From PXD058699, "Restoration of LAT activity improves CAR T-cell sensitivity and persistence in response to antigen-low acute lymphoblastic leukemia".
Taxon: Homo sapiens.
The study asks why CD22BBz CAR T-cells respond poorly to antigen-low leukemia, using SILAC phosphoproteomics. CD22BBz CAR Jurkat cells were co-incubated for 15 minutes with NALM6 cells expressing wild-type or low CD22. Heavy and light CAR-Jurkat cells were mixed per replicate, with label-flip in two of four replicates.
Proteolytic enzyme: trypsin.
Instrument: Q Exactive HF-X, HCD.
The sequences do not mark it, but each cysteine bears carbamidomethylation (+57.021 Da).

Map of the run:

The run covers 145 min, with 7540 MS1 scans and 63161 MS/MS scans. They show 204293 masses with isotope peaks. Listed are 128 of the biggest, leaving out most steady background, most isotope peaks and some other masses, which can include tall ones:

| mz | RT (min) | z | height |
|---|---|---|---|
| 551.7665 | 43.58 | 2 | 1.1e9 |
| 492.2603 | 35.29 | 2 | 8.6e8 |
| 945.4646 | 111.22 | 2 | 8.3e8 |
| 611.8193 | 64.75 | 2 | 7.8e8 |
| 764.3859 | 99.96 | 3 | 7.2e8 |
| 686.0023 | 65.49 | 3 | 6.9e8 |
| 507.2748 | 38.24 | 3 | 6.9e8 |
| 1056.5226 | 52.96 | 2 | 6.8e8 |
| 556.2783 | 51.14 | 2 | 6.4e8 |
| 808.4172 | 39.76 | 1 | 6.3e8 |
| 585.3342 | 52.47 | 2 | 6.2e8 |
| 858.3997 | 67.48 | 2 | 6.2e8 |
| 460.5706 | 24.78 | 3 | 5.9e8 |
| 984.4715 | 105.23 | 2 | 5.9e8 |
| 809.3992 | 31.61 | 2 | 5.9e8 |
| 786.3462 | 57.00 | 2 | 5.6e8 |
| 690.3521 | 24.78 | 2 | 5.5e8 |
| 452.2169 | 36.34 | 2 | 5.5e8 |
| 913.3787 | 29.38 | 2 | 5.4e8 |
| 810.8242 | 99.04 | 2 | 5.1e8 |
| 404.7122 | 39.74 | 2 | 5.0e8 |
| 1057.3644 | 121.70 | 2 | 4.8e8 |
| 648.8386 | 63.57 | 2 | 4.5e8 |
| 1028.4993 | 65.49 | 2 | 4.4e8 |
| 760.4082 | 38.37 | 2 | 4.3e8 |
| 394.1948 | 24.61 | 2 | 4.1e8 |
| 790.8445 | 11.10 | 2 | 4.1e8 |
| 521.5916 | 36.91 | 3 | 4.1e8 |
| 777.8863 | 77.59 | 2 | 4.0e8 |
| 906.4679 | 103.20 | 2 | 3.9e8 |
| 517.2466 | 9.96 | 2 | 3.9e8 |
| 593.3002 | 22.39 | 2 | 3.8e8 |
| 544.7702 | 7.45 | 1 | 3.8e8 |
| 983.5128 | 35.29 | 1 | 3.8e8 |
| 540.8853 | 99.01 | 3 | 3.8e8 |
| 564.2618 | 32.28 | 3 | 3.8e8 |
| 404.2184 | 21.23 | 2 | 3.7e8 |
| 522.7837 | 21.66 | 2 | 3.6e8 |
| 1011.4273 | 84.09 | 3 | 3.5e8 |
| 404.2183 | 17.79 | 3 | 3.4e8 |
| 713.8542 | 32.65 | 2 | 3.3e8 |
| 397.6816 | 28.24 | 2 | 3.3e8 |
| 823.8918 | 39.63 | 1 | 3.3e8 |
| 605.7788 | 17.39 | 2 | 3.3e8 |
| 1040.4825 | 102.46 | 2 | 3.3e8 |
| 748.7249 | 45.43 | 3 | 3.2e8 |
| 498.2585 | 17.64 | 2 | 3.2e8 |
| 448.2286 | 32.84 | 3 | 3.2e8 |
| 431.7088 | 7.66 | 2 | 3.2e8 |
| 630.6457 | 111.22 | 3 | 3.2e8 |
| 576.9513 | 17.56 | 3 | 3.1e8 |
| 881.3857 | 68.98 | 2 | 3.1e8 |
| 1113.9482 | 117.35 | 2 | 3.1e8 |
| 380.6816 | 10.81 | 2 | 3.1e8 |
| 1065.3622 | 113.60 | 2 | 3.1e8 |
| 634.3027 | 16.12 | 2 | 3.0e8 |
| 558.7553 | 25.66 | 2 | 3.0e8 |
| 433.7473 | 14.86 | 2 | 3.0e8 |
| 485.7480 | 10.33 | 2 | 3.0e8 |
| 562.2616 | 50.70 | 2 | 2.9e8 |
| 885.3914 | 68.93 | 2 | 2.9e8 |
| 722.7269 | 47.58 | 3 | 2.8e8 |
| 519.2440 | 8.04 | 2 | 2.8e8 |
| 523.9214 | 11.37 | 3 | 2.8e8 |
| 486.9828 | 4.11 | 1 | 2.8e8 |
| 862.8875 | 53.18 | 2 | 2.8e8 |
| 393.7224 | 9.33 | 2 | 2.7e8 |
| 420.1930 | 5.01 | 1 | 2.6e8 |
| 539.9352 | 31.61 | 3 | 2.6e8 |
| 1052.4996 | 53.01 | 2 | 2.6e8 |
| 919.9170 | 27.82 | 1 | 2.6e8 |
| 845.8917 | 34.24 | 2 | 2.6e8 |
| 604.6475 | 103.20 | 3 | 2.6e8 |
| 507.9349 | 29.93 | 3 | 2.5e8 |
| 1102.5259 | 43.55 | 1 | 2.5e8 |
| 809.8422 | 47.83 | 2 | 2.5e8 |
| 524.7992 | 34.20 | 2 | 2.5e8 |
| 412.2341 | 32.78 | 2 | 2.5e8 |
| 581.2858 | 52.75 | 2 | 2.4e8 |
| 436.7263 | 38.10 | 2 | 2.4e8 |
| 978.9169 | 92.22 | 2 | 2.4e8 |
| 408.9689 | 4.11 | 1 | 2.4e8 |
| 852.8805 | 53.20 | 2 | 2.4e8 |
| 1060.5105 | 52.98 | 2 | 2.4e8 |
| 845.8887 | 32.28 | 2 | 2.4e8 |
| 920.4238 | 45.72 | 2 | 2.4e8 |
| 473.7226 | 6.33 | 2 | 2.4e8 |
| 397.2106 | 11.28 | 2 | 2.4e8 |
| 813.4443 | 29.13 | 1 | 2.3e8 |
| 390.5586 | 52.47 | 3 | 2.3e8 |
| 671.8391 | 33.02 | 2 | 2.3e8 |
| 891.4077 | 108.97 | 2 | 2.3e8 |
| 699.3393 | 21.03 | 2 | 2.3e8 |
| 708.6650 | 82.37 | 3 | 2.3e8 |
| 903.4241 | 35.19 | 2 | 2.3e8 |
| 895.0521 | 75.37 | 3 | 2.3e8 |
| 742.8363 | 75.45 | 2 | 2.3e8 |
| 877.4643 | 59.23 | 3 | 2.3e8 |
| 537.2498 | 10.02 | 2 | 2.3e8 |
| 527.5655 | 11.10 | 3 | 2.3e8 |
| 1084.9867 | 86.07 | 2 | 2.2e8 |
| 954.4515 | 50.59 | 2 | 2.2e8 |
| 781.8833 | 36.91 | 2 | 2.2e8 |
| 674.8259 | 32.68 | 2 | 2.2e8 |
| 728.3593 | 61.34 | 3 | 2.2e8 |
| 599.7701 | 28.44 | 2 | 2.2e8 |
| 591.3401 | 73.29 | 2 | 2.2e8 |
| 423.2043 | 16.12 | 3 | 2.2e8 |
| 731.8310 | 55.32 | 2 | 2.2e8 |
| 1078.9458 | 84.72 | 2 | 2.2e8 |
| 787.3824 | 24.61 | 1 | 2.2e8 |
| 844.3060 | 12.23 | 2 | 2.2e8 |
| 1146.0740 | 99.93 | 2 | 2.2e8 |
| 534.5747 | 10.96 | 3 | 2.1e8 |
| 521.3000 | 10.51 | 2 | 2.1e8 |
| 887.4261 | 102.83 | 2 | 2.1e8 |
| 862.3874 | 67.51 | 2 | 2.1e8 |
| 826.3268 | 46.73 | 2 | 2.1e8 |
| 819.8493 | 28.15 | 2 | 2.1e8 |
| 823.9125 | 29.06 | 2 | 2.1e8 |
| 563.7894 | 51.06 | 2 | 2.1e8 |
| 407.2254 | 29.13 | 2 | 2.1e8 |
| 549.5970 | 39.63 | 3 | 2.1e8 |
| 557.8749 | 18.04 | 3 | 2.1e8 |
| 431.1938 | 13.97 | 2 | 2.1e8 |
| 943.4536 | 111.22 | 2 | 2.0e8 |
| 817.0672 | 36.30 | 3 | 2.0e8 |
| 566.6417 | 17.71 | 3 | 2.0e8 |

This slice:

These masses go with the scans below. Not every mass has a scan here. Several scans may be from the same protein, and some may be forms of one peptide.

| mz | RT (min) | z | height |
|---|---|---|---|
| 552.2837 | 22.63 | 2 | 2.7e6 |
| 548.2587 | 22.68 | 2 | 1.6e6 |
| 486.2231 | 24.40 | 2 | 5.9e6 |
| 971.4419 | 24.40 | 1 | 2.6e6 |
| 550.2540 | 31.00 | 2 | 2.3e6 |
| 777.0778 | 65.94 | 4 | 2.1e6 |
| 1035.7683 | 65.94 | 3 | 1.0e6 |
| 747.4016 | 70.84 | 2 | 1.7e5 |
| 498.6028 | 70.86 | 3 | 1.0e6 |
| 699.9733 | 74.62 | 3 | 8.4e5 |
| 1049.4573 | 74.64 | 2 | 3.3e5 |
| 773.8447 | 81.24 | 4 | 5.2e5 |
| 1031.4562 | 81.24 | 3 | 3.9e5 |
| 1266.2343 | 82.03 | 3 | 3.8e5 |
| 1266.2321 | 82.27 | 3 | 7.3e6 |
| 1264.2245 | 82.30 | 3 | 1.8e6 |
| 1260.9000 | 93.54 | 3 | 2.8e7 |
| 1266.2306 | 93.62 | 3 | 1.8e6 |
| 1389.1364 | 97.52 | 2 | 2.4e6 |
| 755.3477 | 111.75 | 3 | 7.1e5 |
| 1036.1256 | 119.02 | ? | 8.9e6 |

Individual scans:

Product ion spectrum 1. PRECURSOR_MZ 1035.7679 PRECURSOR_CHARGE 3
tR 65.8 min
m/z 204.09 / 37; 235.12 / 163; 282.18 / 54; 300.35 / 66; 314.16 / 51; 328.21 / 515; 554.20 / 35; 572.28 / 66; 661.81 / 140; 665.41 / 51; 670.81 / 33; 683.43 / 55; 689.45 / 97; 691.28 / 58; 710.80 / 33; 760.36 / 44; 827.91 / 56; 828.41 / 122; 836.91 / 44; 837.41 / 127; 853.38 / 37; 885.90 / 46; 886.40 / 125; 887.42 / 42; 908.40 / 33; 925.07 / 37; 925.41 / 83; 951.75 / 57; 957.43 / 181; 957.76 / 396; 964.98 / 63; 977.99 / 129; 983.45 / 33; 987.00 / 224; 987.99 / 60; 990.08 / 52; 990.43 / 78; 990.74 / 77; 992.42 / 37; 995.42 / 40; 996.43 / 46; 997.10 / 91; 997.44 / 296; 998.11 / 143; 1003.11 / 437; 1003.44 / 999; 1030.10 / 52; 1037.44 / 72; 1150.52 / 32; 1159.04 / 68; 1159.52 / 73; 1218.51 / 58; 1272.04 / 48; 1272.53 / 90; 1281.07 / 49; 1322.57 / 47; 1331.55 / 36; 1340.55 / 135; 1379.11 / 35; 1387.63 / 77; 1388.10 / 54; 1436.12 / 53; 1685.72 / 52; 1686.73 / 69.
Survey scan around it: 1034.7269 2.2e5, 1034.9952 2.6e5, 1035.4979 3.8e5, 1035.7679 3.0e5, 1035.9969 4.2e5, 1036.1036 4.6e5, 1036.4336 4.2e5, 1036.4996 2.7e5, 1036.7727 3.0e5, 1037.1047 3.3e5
Peptide candidates:
#1 HPPDEDFR(+6)SPQEEDFR(+6)CPS(ph)DEDFR(+6): fairly confident
Protein: RNA-binding protein 12B (RBM12B, Q8IXT5)
What each peak is: 328.21 = y2, 572.28 = y4, 710.80 = y10^2+, 1436.12 = y22^2+, 990.08 = y23^3+, 235.12 = b2, 691.28 = b6, 1685.72 = b14, 853.38 = y7-98, 1322.57 = y10-98, 661.81 = y10-98^2+, 1159.04 = y18-98^2+, 1281.07 = y20-98^2+, 314.16 = b3-18, 983.45 = b8-17, 908.40 = b15-17^2+, 1218.51 = b20-98^2+, 1340.55 = b22-98^2+, 1003.11 = parent-98^3+, 1030.10 = parent-17^3+, 1003.44 = parent-98^3+ M+1, 1686.73 = b14 M+1

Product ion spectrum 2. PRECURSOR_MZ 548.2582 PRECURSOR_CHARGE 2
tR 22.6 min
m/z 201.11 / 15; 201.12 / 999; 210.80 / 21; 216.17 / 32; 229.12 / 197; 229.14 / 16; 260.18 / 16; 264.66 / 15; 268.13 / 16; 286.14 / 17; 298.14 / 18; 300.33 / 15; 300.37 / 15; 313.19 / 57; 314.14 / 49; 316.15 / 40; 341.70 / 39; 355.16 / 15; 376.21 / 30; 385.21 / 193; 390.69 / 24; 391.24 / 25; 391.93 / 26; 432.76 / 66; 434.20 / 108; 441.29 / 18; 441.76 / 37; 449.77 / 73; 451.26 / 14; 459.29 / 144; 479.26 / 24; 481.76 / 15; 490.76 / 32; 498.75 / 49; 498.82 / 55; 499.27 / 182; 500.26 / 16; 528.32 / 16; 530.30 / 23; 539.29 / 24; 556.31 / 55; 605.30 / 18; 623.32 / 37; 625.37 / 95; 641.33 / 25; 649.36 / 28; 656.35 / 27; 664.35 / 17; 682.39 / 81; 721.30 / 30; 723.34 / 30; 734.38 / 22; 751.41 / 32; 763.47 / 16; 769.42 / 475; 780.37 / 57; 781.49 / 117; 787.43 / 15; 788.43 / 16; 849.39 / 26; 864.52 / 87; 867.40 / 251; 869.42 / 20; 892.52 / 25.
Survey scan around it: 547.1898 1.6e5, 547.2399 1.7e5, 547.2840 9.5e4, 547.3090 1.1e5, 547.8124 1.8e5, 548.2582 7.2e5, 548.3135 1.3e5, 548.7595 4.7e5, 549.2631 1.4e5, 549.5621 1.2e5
Peptide candidates:
#1 DISGPS(ph)PSKK: fairly confident
Protein: Methylthioribulose-1-phosphate dehydratase (APIP, Q96GX9)
What each peak is: 459.29 = y4, 723.34 = y6, 780.37 = y7, 390.69 = y7^2+, 867.40 = y8, 434.20 = y8^2+, 229.12 = b2, 316.15 = b3, 441.29 = y4-18, 528.32 = y5-98, 264.66 = y5-98^2+, 625.37 = y6-98, 313.19 = y6-98^2+, 682.39 = y7-98, 341.70 = y7-98^2+, 769.42 = y8-98, 849.39 = y8-18, 385.21 = y8-98^2+, 441.76 = y9-98^2+, 298.14 = b3-18, 355.16 = b4-18, 201.12 = a2, 499.27 = parent-98^2+

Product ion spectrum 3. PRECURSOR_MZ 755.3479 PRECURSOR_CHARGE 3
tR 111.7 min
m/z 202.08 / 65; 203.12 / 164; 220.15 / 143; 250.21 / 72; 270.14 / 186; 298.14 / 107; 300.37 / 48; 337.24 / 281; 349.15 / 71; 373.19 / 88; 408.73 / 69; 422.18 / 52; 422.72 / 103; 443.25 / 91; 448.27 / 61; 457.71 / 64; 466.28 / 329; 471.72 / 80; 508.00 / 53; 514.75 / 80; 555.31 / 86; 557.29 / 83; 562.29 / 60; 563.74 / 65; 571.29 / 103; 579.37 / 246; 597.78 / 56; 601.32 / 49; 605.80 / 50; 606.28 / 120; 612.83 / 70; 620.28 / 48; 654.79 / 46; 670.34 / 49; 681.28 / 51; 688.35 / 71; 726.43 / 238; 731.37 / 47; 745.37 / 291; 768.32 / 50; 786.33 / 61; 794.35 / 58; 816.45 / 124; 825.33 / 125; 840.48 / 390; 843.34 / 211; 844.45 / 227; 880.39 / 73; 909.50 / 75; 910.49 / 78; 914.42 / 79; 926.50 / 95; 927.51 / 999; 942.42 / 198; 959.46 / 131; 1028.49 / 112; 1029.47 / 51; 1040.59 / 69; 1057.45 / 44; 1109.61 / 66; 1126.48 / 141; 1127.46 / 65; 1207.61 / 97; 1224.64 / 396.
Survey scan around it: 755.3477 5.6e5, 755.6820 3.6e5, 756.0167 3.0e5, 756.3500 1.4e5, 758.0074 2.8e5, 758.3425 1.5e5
Peptide candidates:
#1 GR(+6)PGS(ph)GTSGVDS(ph)LSNFIESVK(+4): fairly confident
Protein: RNA-binding protein 12B (RBM12B, Q8IXT5)
What each peak is: 250.21 = y2, 337.24 = y3, 466.28 = y4, 579.37 = y5, 726.43 = y6, 840.48 = y7, 927.51 = y8, 1040.59 = y9, 220.15 = b2, 786.33 = b8, 843.34 = b9, 422.18 = b9^2+, 942.42 = b10, 471.72 = b10^2+, 1057.45 = b11, 448.27 = y4-18, 909.50 = y8-18, 910.49 = y8-17, 1109.61 = y10-98, 555.31 = y10-98^2+, 1224.64 = y11-98, 612.83 = y11-98^2+, 203.12 = b2-17, 443.25 = b5-98, 601.32 = b7-98, 681.28 = b7-18, 688.35 = b8-98, 768.32 = b8-18, 745.37 = b9-98, 825.33 = b9-18, 373.19 = b9-98^2+, 844.45 = b10-98, 422.72 = b10-98^2+, 959.46 = b11-98, 563.74 = b12-98^2+, 620.28 = b13-98^2+, 794.35 = b16-98^2+, 914.42 = a10, 202.08 = int. SN, 349.15 = int. SNF

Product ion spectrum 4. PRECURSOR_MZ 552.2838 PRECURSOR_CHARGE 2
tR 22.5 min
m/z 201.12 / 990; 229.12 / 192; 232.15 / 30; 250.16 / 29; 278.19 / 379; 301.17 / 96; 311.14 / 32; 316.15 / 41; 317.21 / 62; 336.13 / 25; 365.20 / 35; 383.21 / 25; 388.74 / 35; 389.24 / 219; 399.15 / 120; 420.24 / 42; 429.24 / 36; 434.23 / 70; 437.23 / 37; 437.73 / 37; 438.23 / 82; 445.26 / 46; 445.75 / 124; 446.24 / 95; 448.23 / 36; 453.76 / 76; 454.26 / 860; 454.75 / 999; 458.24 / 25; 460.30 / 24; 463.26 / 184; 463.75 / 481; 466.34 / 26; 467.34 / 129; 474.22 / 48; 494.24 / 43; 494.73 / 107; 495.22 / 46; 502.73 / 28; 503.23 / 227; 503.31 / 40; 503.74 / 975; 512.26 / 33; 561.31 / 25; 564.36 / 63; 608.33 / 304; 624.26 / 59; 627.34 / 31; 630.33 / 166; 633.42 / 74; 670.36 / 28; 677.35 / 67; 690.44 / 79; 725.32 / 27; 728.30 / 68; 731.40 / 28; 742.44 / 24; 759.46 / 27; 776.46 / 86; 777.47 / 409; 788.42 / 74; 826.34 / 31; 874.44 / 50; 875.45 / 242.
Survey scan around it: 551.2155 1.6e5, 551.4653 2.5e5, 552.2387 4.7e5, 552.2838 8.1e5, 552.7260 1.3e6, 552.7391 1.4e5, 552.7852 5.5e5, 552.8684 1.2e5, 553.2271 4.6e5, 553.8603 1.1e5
Against scan 2, the neutral mass is about 8.05 Da heavier. Recurring here: scan 2's b2 and b3. Moved by the same mass, divided by the ion's charge: that scan's y4 to 467.34, y6 to 731.40, y7 to 788.42, y8 to 875.45, y8^2+ to 438.23.
Peptide candidates:
#1 DISGPS(ph)PSK(+4)K(+4): tentative
Protein: Methylthioribulose-1-phosphate dehydratase (APIP, Q96GX9), if the peptide is right
What each peak is: 467.34 = y4, 731.40 = y6, 788.42 = y7, 875.45 = y8, 438.23 = y8^2+, 229.12 = b2, 316.15 = b3, 633.42 = y6-98, 317.21 = y6-98^2+, 690.44 = y7-98, 777.47 = y8-98, 389.24 = y8-98^2+, 201.12 = a2

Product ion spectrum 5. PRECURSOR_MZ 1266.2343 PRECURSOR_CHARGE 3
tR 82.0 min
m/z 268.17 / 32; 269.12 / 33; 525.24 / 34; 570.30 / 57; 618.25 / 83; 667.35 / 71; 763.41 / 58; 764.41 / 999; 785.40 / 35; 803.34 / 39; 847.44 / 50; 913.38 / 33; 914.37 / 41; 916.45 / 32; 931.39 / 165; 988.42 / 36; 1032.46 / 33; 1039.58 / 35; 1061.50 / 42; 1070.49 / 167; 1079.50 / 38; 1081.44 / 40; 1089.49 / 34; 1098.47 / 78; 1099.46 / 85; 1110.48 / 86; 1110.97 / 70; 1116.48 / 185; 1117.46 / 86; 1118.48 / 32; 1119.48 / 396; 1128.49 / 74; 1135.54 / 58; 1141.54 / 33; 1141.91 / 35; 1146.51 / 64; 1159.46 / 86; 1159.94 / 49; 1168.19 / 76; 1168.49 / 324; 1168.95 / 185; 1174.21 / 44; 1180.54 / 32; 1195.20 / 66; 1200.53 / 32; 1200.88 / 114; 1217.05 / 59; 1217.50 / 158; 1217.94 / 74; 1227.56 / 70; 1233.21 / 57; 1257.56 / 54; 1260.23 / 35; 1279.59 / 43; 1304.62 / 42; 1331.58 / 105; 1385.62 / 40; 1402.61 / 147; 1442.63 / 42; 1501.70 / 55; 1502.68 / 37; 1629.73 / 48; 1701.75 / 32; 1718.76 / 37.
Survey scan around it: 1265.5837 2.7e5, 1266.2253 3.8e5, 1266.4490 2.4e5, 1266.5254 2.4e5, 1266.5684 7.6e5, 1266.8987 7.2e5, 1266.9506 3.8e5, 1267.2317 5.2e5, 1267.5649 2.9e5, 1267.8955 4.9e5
Peptide candidates:
#1 GQPGNAYDGAGQPSAAYLSM(ox)SQGAVANANST(ph)PPPYER(+6): fairly confident
Protein: RNA-binding protein 14 (RBM14, Q96PK6)
What each peak is: 570.30 = y4, 667.35 = y5, 764.41 = y6, 1032.46 = y8, 1146.51 = y9, 1331.58 = y11, 1402.61 = y12, 1501.70 = y13, 1629.73 = y15, 525.24 = b6, 803.34 = b8, 931.39 = b10, 988.42 = b11, 1116.48 = b12, 1442.63 = b16, 1718.76 = b18, 847.44 = y7-98, 1128.49 = y9-18, 1304.62 = y12-98, 913.38 = b10-18, 914.37 = b10-17, 1098.47 = b12-18, 1099.46 = b12-17, 1701.75 = b18-17, 1260.23 = parent-18^3+, 269.12 = int. PGN, 618.25 = int. PGNAYD

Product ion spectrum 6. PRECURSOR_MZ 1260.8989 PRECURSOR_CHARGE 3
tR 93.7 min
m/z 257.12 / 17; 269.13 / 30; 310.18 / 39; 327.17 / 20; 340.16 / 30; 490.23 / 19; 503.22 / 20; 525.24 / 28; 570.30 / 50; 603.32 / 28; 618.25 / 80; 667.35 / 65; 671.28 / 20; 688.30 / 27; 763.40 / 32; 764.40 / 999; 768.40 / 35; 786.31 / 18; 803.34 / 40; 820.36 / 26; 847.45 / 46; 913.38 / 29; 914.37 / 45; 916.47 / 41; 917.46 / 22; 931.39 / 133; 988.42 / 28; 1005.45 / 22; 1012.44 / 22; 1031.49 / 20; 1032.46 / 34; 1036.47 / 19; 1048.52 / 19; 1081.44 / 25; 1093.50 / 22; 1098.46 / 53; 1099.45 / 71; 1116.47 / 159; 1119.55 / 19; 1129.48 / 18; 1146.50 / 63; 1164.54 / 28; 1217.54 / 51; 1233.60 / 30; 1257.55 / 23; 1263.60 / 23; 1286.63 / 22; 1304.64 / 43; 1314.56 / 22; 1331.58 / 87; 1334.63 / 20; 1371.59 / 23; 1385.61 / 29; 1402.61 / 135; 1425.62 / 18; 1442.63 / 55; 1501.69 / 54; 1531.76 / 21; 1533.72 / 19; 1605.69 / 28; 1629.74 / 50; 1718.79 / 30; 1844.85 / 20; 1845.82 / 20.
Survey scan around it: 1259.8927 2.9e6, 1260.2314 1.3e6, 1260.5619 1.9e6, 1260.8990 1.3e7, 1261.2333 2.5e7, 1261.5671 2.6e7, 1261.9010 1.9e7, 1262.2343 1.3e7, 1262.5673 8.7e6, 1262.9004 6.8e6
Relative to scan 5, the neutral mass is about 16.01 Da lighter. The peaks in common include that scan's y5, y6, y8, y9, y11, y12, y13 and y15.
Peptide candidates:
#1 GQPGNAYDGAGQPSAAYLSMSQGAVANANST(ph)PPPYER(+6): fairly confident
#2 GQPGNAYDGAGQPSAAYLSMSQGAVANANS(ph)TPPPYER(+6): doubtful
Protein: RNA-binding protein 14 (RBM14, Q96PK6)
What each peak is (best match): 310.18 = y2, 570.30 = y4, 667.35 = y5, 764.40 = y6, 1032.46 = y8, 1146.50 = y9, 1217.54 = y10, 1331.58 = y11, 1402.61 = y12, 1501.69 = y13, 1629.74 = y15, 1844.85 = y17, 340.16 = b4, 525.24 = b6, 688.30 = b7, 803.34 = b8, 931.39 = b10, 988.42 = b11, 1116.47 = b12, 1371.59 = b15, 1442.63 = b16, 1605.69 = b17, 1718.79 = b18, 847.45 = y7-98, 1048.52 = y9-98, 1129.48 = y9-17, 1119.55 = y10-98, 1233.60 = y11-98, 1314.56 = y11-17, 1304.64 = y12-98, 1531.76 = y15-98, 671.28 = b7-17, 786.31 = b8-17, 913.38 = b10-18, 914.37 = b10-17, 1098.46 = b12-18, 1099.45 = b12-17, 257.12 = int. AGQ, 269.13 = int. PGN, 327.17 = int. PSAA, 490.23 = int. PSAAY, 503.22 = int. PGNAY, 603.32 = int. PSAAYL, 618.25 = int. PGNAYD

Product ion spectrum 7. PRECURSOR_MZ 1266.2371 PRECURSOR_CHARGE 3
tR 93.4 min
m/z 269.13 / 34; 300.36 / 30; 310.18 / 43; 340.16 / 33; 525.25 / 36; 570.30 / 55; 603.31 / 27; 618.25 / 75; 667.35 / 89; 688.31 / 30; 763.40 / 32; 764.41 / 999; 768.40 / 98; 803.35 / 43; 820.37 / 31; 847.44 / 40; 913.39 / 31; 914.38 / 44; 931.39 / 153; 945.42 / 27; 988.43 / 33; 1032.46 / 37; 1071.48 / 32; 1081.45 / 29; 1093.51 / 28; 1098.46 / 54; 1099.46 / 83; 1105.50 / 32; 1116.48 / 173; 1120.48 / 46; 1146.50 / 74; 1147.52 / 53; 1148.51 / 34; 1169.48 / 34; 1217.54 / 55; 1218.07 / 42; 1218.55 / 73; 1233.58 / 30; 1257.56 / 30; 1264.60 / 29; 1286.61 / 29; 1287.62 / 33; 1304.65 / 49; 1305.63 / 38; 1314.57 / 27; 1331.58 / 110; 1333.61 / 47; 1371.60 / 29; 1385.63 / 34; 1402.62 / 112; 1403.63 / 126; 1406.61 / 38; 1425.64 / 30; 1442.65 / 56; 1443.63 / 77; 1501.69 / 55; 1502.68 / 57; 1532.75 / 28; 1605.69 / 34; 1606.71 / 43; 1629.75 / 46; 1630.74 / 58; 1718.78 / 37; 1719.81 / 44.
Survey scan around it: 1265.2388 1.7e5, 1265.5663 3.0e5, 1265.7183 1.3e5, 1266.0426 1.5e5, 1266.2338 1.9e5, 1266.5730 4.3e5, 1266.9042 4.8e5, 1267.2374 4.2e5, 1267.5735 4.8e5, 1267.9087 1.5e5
Same precursor as scan 5, but 11 min later. The peaks in common include scan 5's y5, y6, y8, y9, y11, y12, y13 and y15.
Peptide candidates:
#1 GQPGNAYDGAGQPSAAYLSM(ox)SQGAVANANST(ph)PPPYER(+6): fairly confident
Protein: RNA-binding protein 14 (RBM14, Q96PK6)
What each peak is: 310.18 = y2, 570.30 = y4, 667.35 = y5, 764.41 = y6, 945.42 = y7, 1032.46 = y8, 1146.50 = y9, 1217.54 = y10, 1331.58 = y11, 1402.62 = y12, 1501.69 = y13, 1629.75 = y15, 340.16 = b4, 525.25 = b6, 688.31 = b7, 931.39 = b10, 988.43 = b11, 1116.48 = b12, 1371.60 = b15, 1442.65 = b16, 1605.69 = b17, 1718.78 = b18, 847.44 = y7-98, 1314.57 = y11-17, 1304.65 = y12-98, 913.39 = b10-18, 914.38 = b10-17, 1098.46 = b12-18, 1099.46 = b12-17, 1233.58 = parent-98^3+, 269.13 = int. PGN, 603.31 = int. PSAAYL, 618.25 = int. PGNAYD, 1403.63 = y12 M+1, 1502.68 = y13 M+1, 1606.71 = b17 M+1, 1630.74 = y15 M+1

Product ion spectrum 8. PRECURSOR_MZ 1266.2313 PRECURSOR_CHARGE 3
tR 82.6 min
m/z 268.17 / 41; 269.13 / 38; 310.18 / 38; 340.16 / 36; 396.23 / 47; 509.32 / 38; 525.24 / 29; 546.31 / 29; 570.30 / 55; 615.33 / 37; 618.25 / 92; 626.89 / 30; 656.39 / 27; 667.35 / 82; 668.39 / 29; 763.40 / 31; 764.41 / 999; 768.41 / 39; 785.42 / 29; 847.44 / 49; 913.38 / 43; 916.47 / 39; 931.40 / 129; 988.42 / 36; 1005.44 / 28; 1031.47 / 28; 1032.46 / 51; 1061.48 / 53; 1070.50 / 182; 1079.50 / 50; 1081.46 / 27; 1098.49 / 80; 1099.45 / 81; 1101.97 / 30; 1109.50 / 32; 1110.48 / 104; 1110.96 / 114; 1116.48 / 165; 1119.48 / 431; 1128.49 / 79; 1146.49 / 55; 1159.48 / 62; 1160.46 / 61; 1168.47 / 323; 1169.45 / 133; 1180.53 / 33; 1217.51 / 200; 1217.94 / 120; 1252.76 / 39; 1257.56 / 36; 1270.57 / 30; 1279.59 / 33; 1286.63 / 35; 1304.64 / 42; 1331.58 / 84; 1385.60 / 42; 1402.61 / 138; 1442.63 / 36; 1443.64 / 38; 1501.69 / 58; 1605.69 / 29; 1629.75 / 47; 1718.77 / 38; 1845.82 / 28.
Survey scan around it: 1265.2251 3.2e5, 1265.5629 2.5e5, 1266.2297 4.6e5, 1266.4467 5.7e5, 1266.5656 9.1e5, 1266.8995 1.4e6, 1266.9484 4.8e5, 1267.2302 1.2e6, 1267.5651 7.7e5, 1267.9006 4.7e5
The same precursor as scan 5. The peaks in common include that scan's y5, y6, y8, y9, y11, y12, y13 and y15.
Peptide candidates:
#1 GQPGNAYDGAGQPSAAYLSM(ox)SQGAVANANST(ph)PPPYER(+6): fairly confident
Protein: RNA-binding protein 14 (RBM14, Q96PK6)
What each peak is: 310.18 = y2, 570.30 = y4, 667.35 = y5, 764.41 = y6, 1032.46 = y8, 1146.49 = y9, 1331.58 = y11, 1402.61 = y12, 1501.69 = y13, 1629.75 = y15, 340.16 = b4, 525.24 = b6, 931.40 = b10, 988.42 = b11, 1116.48 = b12, 1442.63 = b16, 1605.69 = b17, 1718.77 = b18, 847.44 = y7-98, 1128.49 = y9-18, 1304.64 = y12-98, 1385.60 = y12-17, 913.38 = b10-18, 1099.45 = b12-17, 269.13 = int. PGN, 618.25 = int. PGNAYD, 1443.64 = b16 M+1

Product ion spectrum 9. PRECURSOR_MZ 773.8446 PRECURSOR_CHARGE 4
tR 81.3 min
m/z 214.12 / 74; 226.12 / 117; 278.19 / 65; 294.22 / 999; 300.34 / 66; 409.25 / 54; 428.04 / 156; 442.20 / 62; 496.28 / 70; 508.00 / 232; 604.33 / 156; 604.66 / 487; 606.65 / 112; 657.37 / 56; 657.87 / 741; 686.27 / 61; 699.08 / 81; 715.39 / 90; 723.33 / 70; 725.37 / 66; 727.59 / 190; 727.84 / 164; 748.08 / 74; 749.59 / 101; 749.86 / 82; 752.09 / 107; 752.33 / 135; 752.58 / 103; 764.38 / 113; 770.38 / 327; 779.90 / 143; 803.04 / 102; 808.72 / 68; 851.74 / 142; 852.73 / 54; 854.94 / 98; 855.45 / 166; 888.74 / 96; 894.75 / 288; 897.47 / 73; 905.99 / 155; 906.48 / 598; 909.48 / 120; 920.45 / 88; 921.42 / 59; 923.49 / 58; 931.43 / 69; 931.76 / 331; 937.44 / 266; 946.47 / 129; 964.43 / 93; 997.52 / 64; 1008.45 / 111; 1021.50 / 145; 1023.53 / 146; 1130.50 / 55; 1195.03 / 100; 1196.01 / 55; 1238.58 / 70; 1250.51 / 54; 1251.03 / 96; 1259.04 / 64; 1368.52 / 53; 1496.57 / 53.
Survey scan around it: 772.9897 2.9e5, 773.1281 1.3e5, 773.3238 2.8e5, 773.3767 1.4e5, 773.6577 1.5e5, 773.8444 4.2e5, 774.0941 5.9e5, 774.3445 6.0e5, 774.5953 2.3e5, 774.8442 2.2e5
Peptide candidates:
#1 SPQEEDFR(+6)CPS(ph)DEDFR(+6)QLPEEDLR(+6): fairly confident
#2 S(ph)PQEEDFR(+6)CPSDEDFR(+6)QLPEEDLR(+6): doubtful
Protein: RNA-binding protein 12B (RBM12B, Q8IXT5)
What each peak is (best match): 294.22 = y2, 409.25 = y3, 764.38 = y6, 657.87 = y10^2+, 715.39 = y11^2+, 779.90 = y12^2+, 1130.50 = y17^2+, 803.04 = y18^3+, 752.09 = y23^4+, 442.20 = b4, 686.27 = b6, 920.45 = y15-98^2+, 1195.03 = y18-18^2+, 752.33 = y23^4+ M+1, 752.58 = y23^4+ M+2

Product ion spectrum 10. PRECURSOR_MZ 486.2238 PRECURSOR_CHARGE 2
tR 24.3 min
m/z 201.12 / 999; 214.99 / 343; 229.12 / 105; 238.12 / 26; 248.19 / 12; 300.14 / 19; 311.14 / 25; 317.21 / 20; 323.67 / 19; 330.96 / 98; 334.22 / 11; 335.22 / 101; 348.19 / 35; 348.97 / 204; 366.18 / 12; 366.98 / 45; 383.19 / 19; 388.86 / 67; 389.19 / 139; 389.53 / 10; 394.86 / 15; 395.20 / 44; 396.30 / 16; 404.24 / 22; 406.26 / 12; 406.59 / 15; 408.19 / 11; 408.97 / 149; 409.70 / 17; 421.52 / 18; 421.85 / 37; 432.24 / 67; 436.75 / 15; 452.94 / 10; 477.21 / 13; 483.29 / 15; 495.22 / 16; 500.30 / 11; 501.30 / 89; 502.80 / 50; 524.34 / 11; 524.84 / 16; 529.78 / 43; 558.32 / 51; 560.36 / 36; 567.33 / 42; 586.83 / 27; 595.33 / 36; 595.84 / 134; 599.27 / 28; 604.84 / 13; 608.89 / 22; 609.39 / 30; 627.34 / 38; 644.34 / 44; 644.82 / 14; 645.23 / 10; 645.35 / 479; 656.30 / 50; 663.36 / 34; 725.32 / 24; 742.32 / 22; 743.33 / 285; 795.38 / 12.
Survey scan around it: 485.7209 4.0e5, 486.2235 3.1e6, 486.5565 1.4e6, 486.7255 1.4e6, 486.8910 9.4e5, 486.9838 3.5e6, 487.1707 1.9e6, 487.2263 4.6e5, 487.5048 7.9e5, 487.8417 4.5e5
Compared with scan 2, the neutral mass is about 124.07 Da lighter. The peaks in common include scan 2's b2. Shifted by that mass: scan 2's y4 to 335.22 (y3 here), y6 to 599.27 (y5 here), y7 to 656.30 (y6 here), y8 to 743.33 (y7 here).
Peptide candidates:
#1 DISGPS(ph)PSK(+4): confident
Protein: Methylthioribulose-1-phosphate dehydratase (APIP, Q96GX9)
What each peak is: 335.22 = y3, 599.27 = y5, 300.14 = y5^2+, 656.30 = y6, 743.33 = y7, 229.12 = b2, 317.21 = y3-18, 404.24 = y4-98, 501.30 = y5-98, 558.32 = y6-98, 645.35 = y7-98, 725.32 = y7-18, 201.12 = a2

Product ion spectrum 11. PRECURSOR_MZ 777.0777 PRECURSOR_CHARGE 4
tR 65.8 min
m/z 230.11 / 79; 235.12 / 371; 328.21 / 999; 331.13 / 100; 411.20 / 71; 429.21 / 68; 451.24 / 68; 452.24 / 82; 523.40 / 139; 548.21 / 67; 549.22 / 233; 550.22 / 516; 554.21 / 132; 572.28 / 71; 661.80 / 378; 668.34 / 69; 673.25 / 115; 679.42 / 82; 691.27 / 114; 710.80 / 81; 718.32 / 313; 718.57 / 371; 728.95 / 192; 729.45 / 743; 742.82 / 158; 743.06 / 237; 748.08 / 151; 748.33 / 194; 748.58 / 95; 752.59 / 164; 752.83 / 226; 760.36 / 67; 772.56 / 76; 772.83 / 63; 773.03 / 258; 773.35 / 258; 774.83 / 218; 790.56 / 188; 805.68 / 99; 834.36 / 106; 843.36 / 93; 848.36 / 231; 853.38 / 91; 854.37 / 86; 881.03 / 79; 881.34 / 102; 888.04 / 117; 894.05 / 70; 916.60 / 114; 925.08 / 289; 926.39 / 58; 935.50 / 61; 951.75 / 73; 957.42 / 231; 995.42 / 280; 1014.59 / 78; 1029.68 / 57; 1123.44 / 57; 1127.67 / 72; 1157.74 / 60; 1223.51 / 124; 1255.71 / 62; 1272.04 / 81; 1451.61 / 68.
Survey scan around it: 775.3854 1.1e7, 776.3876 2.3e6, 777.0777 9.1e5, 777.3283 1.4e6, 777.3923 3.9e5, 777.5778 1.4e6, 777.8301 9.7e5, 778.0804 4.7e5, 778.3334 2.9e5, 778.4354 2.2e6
Same neutral mass as scan 1, at another charge and at about the same time. The peaks in common include scan 1's b2, b6, y2, y4 and y10^2+.
Peptide candidates:
#1 HPPDEDFR(+6)SPQEEDFR(+6)CPS(ph)DEDFR(+6): leaning
Protein: RNA-binding protein 12B (RBM12B, Q8IXT5), if the peptide is right
What each peak is: 328.21 = y2, 572.28 = y4, 710.80 = y10^2+, 805.68 = y18^3+, 742.82 = y23^4+, 235.12 = b2, 691.27 = b6, 843.36 = b14^2+, 853.38 = y7-98, 661.80 = y10-98^2+, 848.36 = y13-98^2+, 673.25 = b6-18, 834.36 = b14-18^2+, 752.59 = parent-98^4+, 554.21 = int. PPDED, 743.06 = y23^4+ M+1, 752.83 = parent-98^4+ M+1

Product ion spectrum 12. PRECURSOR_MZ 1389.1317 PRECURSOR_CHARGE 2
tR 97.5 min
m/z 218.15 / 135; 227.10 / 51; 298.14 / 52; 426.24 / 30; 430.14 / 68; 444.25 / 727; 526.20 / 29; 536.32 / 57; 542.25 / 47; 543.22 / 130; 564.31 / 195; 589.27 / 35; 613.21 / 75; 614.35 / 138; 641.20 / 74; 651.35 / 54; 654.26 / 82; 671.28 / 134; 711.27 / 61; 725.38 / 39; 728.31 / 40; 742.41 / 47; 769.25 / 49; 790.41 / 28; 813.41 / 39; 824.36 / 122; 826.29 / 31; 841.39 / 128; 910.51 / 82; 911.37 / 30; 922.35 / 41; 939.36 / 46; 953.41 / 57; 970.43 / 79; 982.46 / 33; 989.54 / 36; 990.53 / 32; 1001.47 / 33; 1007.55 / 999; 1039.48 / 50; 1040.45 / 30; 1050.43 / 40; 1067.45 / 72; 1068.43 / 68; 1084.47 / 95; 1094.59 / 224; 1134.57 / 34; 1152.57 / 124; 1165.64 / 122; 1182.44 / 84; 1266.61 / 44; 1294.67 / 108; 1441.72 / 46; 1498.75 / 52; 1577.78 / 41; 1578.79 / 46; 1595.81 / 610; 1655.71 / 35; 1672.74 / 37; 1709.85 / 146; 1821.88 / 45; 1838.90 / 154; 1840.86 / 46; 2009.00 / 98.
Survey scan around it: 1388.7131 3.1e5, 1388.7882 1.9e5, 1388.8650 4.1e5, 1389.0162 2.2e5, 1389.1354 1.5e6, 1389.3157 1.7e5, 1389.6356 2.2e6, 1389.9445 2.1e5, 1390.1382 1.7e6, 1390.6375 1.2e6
Peptide candidates:
#1 MDS(ph)NIQGIENPGFEASPPAQGIPEAK: confident
Protein: V-type immunoglobulin domain-containing suppressor of T-cell activation (VSIR, Q9H7M9)
What each peak is: 218.15 = y2, 444.25 = y4, 614.35 = y6, 742.41 = y7, 910.51 = y9, 1007.55 = y10, 1094.59 = y11, 1294.67 = y13, 1441.72 = y14, 1498.75 = y15, 1595.81 = y16, 1709.85 = y17, 1838.90 = y18, 2009.00 = y20, 641.20 = b5, 769.25 = b6, 826.29 = b7, 939.36 = b8, 1068.43 = b9, 1182.44 = b10, 426.24 = y4-18, 725.38 = y7-17, 989.54 = y10-18, 990.53 = y10-17, 1577.78 = y16-18, 1578.79 = y16-17, 1821.88 = y18-17, 430.14 = b4-98, 543.22 = b5-98, 671.28 = b6-98, 728.31 = b7-98, 841.39 = b8-98, 922.35 = b8-17, 970.43 = b9-98, 1084.47 = b10-98, 1672.74 = b16-98, 613.21 = a5, 911.37 = a8, 227.10 = int. PE, 298.14 = int. PEA, 564.31 = int. PPAQGI, 589.27 = int. PGFEAS

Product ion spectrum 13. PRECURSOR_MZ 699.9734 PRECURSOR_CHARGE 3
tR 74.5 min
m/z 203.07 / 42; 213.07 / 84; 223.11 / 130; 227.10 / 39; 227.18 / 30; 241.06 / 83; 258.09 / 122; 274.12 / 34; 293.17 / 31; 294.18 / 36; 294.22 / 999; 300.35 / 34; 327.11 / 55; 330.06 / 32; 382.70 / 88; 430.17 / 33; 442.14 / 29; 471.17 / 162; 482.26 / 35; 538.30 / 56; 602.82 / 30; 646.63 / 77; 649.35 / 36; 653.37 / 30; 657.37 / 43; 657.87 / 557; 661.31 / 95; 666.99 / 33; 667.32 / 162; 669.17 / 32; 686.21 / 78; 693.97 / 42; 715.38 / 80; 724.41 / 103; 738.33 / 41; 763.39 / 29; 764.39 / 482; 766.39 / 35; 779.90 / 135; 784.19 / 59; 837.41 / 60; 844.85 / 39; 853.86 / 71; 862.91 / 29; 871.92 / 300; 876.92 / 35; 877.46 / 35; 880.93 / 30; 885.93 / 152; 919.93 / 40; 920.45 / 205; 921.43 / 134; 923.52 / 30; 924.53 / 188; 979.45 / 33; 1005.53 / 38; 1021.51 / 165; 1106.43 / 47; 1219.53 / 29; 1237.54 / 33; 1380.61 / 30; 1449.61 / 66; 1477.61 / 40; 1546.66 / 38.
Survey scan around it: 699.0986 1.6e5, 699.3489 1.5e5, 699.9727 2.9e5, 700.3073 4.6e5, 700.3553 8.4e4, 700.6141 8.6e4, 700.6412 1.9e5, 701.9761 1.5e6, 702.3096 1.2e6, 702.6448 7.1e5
Relative to scan 9, this peptide measures about 994.45 Da lighter. Shared peaks include scan 9's y2, y6, y10^2+, y11^2+ and y12^2+.
Peptide candidates:
#1 CPS(ph)DEDFR(+6)QLPEEDLR(+6): confident
Protein: RNA-binding protein 12B (RBM12B, Q8IXT5)
What each peak is: 294.22 = y2, 538.30 = y4, 764.39 = y6, 382.70 = y6^2+, 1005.53 = y8, 657.87 = y10^2+, 715.38 = y11^2+, 779.90 = y12^2+, 837.41 = y13^2+, 646.63 = y15^3+, 258.09 = b2, 784.19 = b6, 649.35 = y10-17^2+, 871.92 = y14-98^2+, 920.45 = y15-98^2+, 327.11 = b3-98, 442.14 = b4-98, 686.21 = b6-98, 853.86 = b14-98^2+, 667.32 = parent-98^3+, 693.97 = parent-18^3+, 227.10 = int. PE, 471.17 = int. PEED

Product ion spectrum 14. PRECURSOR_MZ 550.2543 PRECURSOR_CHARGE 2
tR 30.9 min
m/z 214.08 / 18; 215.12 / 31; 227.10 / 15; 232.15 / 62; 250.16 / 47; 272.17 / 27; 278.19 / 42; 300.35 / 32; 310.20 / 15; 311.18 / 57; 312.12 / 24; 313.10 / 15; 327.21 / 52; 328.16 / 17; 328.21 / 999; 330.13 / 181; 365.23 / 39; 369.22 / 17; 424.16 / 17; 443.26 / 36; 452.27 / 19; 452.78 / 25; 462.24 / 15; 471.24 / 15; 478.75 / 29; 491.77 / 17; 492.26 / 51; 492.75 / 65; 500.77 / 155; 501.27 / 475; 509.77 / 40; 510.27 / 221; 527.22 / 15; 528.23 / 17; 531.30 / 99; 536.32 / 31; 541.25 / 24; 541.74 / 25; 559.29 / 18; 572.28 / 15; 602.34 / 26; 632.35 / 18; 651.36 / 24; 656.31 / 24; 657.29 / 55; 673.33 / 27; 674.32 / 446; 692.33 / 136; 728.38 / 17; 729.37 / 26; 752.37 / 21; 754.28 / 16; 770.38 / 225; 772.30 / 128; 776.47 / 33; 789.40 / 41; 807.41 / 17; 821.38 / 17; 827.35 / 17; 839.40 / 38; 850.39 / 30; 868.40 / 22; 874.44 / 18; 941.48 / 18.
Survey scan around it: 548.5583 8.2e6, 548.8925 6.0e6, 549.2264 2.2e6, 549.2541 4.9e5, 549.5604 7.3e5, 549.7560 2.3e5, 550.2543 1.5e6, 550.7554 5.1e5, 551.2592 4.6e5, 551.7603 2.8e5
Peptide candidates:
#1 R(+6)S(ph)PTEDFR(+6): confident
Protein: RNA-binding protein 12B (RBM12B, Q8IXT5)
What each peak is: 328.21 = y2, 572.28 = y4, 673.33 = y5, 770.38 = y6, 330.13 = b2, 528.23 = b4, 772.30 = b6, 310.20 = y2-18, 311.18 = y2-17, 656.31 = y5-17, 328.16 = y5-18^2+, 752.37 = y6-18, 839.40 = y7-98, 232.15 = b2-98, 312.12 = b2-18, 313.10 = b2-17, 559.29 = b5-98, 674.32 = b6-98, 754.28 = b6-18, 821.38 = b7-98, 501.27 = parent-98^2+, 541.25 = parent-18^2+, 541.74 = parent-17^2+

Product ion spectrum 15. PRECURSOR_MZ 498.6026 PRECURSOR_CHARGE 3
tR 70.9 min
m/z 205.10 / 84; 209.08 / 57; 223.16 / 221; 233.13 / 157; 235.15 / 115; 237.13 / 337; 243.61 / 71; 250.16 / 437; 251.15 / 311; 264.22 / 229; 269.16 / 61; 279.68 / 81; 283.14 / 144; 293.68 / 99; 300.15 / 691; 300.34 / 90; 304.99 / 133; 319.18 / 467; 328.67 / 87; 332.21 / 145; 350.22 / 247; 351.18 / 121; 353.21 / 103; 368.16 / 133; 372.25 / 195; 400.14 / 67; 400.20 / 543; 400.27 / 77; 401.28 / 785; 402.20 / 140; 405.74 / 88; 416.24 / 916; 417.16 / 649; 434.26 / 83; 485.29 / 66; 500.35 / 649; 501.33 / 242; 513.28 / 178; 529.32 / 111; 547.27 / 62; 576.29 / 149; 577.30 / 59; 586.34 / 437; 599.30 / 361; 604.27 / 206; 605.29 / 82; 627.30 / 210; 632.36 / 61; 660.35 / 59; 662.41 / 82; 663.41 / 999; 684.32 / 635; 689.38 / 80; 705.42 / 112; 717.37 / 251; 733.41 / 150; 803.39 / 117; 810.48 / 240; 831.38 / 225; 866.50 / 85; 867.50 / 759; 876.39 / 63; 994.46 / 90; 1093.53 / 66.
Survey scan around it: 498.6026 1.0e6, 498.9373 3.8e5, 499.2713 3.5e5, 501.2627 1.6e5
Peptide candidates:
#1 SR(+6)S(ph)PLGFYVHLK(+4): confident
Protein: RNA-binding protein 12B (RBM12B, Q8IXT5)
What each peak is: 264.22 = y2, 401.28 = y3, 500.35 = y4, 663.41 = y5, 332.21 = y5^2+, 810.48 = y6, 405.74 = y6^2+, 867.50 = y7, 434.26 = y7^2+, 250.16 = b2, 417.16 = b3, 209.08 = b3^2+, 627.30 = b5, 684.32 = b6, 831.38 = b7, 994.46 = b8, 547.27 = b9^2+, 233.13 = b2-17, 319.18 = b3-98, 416.24 = b4-98, 529.32 = b5-98, 586.34 = b6-98, 293.68 = b6-98^2+, 733.41 = b7-98, 599.30 = a5, 803.39 = a7, 205.10 = int. GF, 223.16 = int. HL-28, 237.13 = int. VH, 251.15 = int. HL, 350.22 = int. VHL, 368.16 = int. GFY, 400.20 = int. YVH, 513.28 = int. YVHL

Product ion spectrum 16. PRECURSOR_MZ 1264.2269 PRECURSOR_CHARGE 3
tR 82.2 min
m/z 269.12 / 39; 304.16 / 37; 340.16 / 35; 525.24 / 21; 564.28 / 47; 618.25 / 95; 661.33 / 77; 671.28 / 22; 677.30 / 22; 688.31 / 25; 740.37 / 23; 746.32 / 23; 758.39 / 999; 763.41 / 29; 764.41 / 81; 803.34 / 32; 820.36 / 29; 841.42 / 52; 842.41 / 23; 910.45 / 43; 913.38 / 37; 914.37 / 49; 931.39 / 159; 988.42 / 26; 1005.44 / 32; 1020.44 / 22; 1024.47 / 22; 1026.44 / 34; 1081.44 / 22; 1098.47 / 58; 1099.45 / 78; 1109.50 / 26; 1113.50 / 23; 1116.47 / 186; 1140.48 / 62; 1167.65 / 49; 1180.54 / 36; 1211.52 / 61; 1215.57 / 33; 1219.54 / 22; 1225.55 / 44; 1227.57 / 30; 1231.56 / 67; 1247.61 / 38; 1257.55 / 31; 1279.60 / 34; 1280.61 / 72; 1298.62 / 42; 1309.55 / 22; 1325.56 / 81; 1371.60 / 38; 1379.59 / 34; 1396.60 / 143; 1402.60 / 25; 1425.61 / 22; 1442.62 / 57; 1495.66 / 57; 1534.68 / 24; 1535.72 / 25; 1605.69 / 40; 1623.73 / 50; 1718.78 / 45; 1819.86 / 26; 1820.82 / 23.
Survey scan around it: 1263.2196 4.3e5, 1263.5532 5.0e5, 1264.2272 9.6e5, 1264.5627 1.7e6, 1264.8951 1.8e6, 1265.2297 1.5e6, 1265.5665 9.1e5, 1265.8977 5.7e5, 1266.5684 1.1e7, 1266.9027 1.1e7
Compared with scan 8, the neutral mass is about 6.01 Da lighter. Recurring here: scan 8's b4, b6, b10, b11, b12, b16, b17 and b18. Shifted by that mass: that scan's y2 to 304.16, y4 to 564.28, y5 to 661.33, y6 to 758.39, y8 to 1026.44.
Peptide candidates:
#1 GQPGNAYDGAGQPSAAYLSM(ox)SQGAVANANST(ph)PPPYER: leaning
#2 GQPGNAYDGAGQPSAAYLSM(ox)SQGAVANANS(ph)TPPPYER: doubtful
Protein: RNA-binding protein 14 (RBM14, Q96PK6)
What each peak is (best match): 304.16 = y2, 564.28 = y4, 661.33 = y5, 758.39 = y6, 1026.44 = y8, 1140.48 = y9, 1211.52 = y10, 1325.56 = y11, 1396.60 = y12, 1495.66 = y13, 1623.73 = y15, 340.16 = b4, 525.24 = b6, 688.31 = b7, 803.34 = b8, 931.39 = b10, 988.42 = b11, 1116.47 = b12, 1371.60 = b15, 1442.62 = b16, 1605.69 = b17, 1718.78 = b18, 740.37 = y6-18, 841.42 = y7-98, 1227.57 = y11-98, 1298.62 = y12-98, 1379.59 = y12-17, 1820.82 = y17-18, 671.28 = b7-17, 913.38 = b10-18, 914.37 = b10-17, 1098.47 = b12-18, 1099.45 = b12-17, 1425.61 = b16-17, 1231.56 = parent-98^3+, 269.12 = int. PGN, 618.25 = int. PGNAYD

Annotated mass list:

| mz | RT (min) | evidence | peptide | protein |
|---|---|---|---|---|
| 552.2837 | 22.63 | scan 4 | DISGPS(ph)PSK(+4)K(+4) (uncertain) | APIP, if the peptide is right |
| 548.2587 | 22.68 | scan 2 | DISGPS(ph)PSKK | APIP |
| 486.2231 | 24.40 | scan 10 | DISGPS(ph)PSK(+4) | APIP |
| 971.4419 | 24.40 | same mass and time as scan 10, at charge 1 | DISGPS(ph)PSK(+4) | APIP |
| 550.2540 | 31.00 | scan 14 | R(+6)S(ph)PTEDFR(+6) | RBM12B |
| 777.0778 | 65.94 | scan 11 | HPPDEDFR(+6)SPQEEDFR(+6)CPS(ph)DEDFR(+6) (uncertain) | RBM12B, if the peptide is right |
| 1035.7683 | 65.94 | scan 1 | HPPDEDFR(+6)SPQEEDFR(+6)CPS(ph)DEDFR(+6) | RBM12B |
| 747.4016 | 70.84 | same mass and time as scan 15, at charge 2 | SR(+6)S(ph)PLGFYVHLK(+4) | RBM12B |
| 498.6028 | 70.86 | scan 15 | SR(+6)S(ph)PLGFYVHLK(+4) | RBM12B |
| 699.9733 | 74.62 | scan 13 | CPS(ph)DEDFR(+6)QLPEEDLR(+6) | RBM12B |
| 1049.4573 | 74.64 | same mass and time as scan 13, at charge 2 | CPS(ph)DEDFR(+6)QLPEEDLR(+6) | RBM12B |
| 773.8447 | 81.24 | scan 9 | SPQEEDFR(+6)CPS(ph)DEDFR(+6)QLPEEDLR(+6) (site uncertain) | RBM12B |
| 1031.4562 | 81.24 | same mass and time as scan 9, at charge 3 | SPQEEDFR(+6)CPS(ph)DEDFR(+6)QLPEEDLR(+6) (site uncertain) | RBM12B |
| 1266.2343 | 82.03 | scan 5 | GQPGNAYDGAGQPSAAYLSM(ox)SQGAVANANST(ph)PPPYER(+6) | RBM14 |
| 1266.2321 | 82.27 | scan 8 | GQPGNAYDGAGQPSAAYLSM(ox)SQGAVANANST(ph)PPPYER(+6) | RBM14 |
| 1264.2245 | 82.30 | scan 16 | GQPGNAYDGAGQPSAAYLSM(ox)SQGAVANANST(ph)PPPYER (site uncertain) | RBM14 |
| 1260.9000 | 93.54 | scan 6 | GQPGNAYDGAGQPSAAYLSMSQGAVANANST(ph)PPPYER(+6) (site uncertain) | RBM14 |
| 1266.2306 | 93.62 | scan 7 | GQPGNAYDGAGQPSAAYLSM(ox)SQGAVANANST(ph)PPPYER(+6) | RBM14 |
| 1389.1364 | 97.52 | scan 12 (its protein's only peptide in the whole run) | MDS(ph)NIQGIENPGFEASPPAQGIPEAK | VSIR (rests on one peptide) |
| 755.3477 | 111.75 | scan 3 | GR(+6)PGS(ph)GTSGVDS(ph)LSNFIESVK(+4) | RBM12B |
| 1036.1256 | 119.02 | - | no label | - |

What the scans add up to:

- Scans 1, 3, 9, 13, 14 and 15: 6 peptides of RNA-binding protein 12B (RBM12B, Q8IXT5). These scans cover residues 94-114, 278-289, 637-644 and 821-852 of its 1001 residues. Scan 11 may belong here too.
- Scans 2 and 10: 2 peptides of Methylthioribulose-1-phosphate dehydratase (APIP, Q96GX9). These scans cover residues 82-91 of its 242 residues. Scan 4 may belong here too.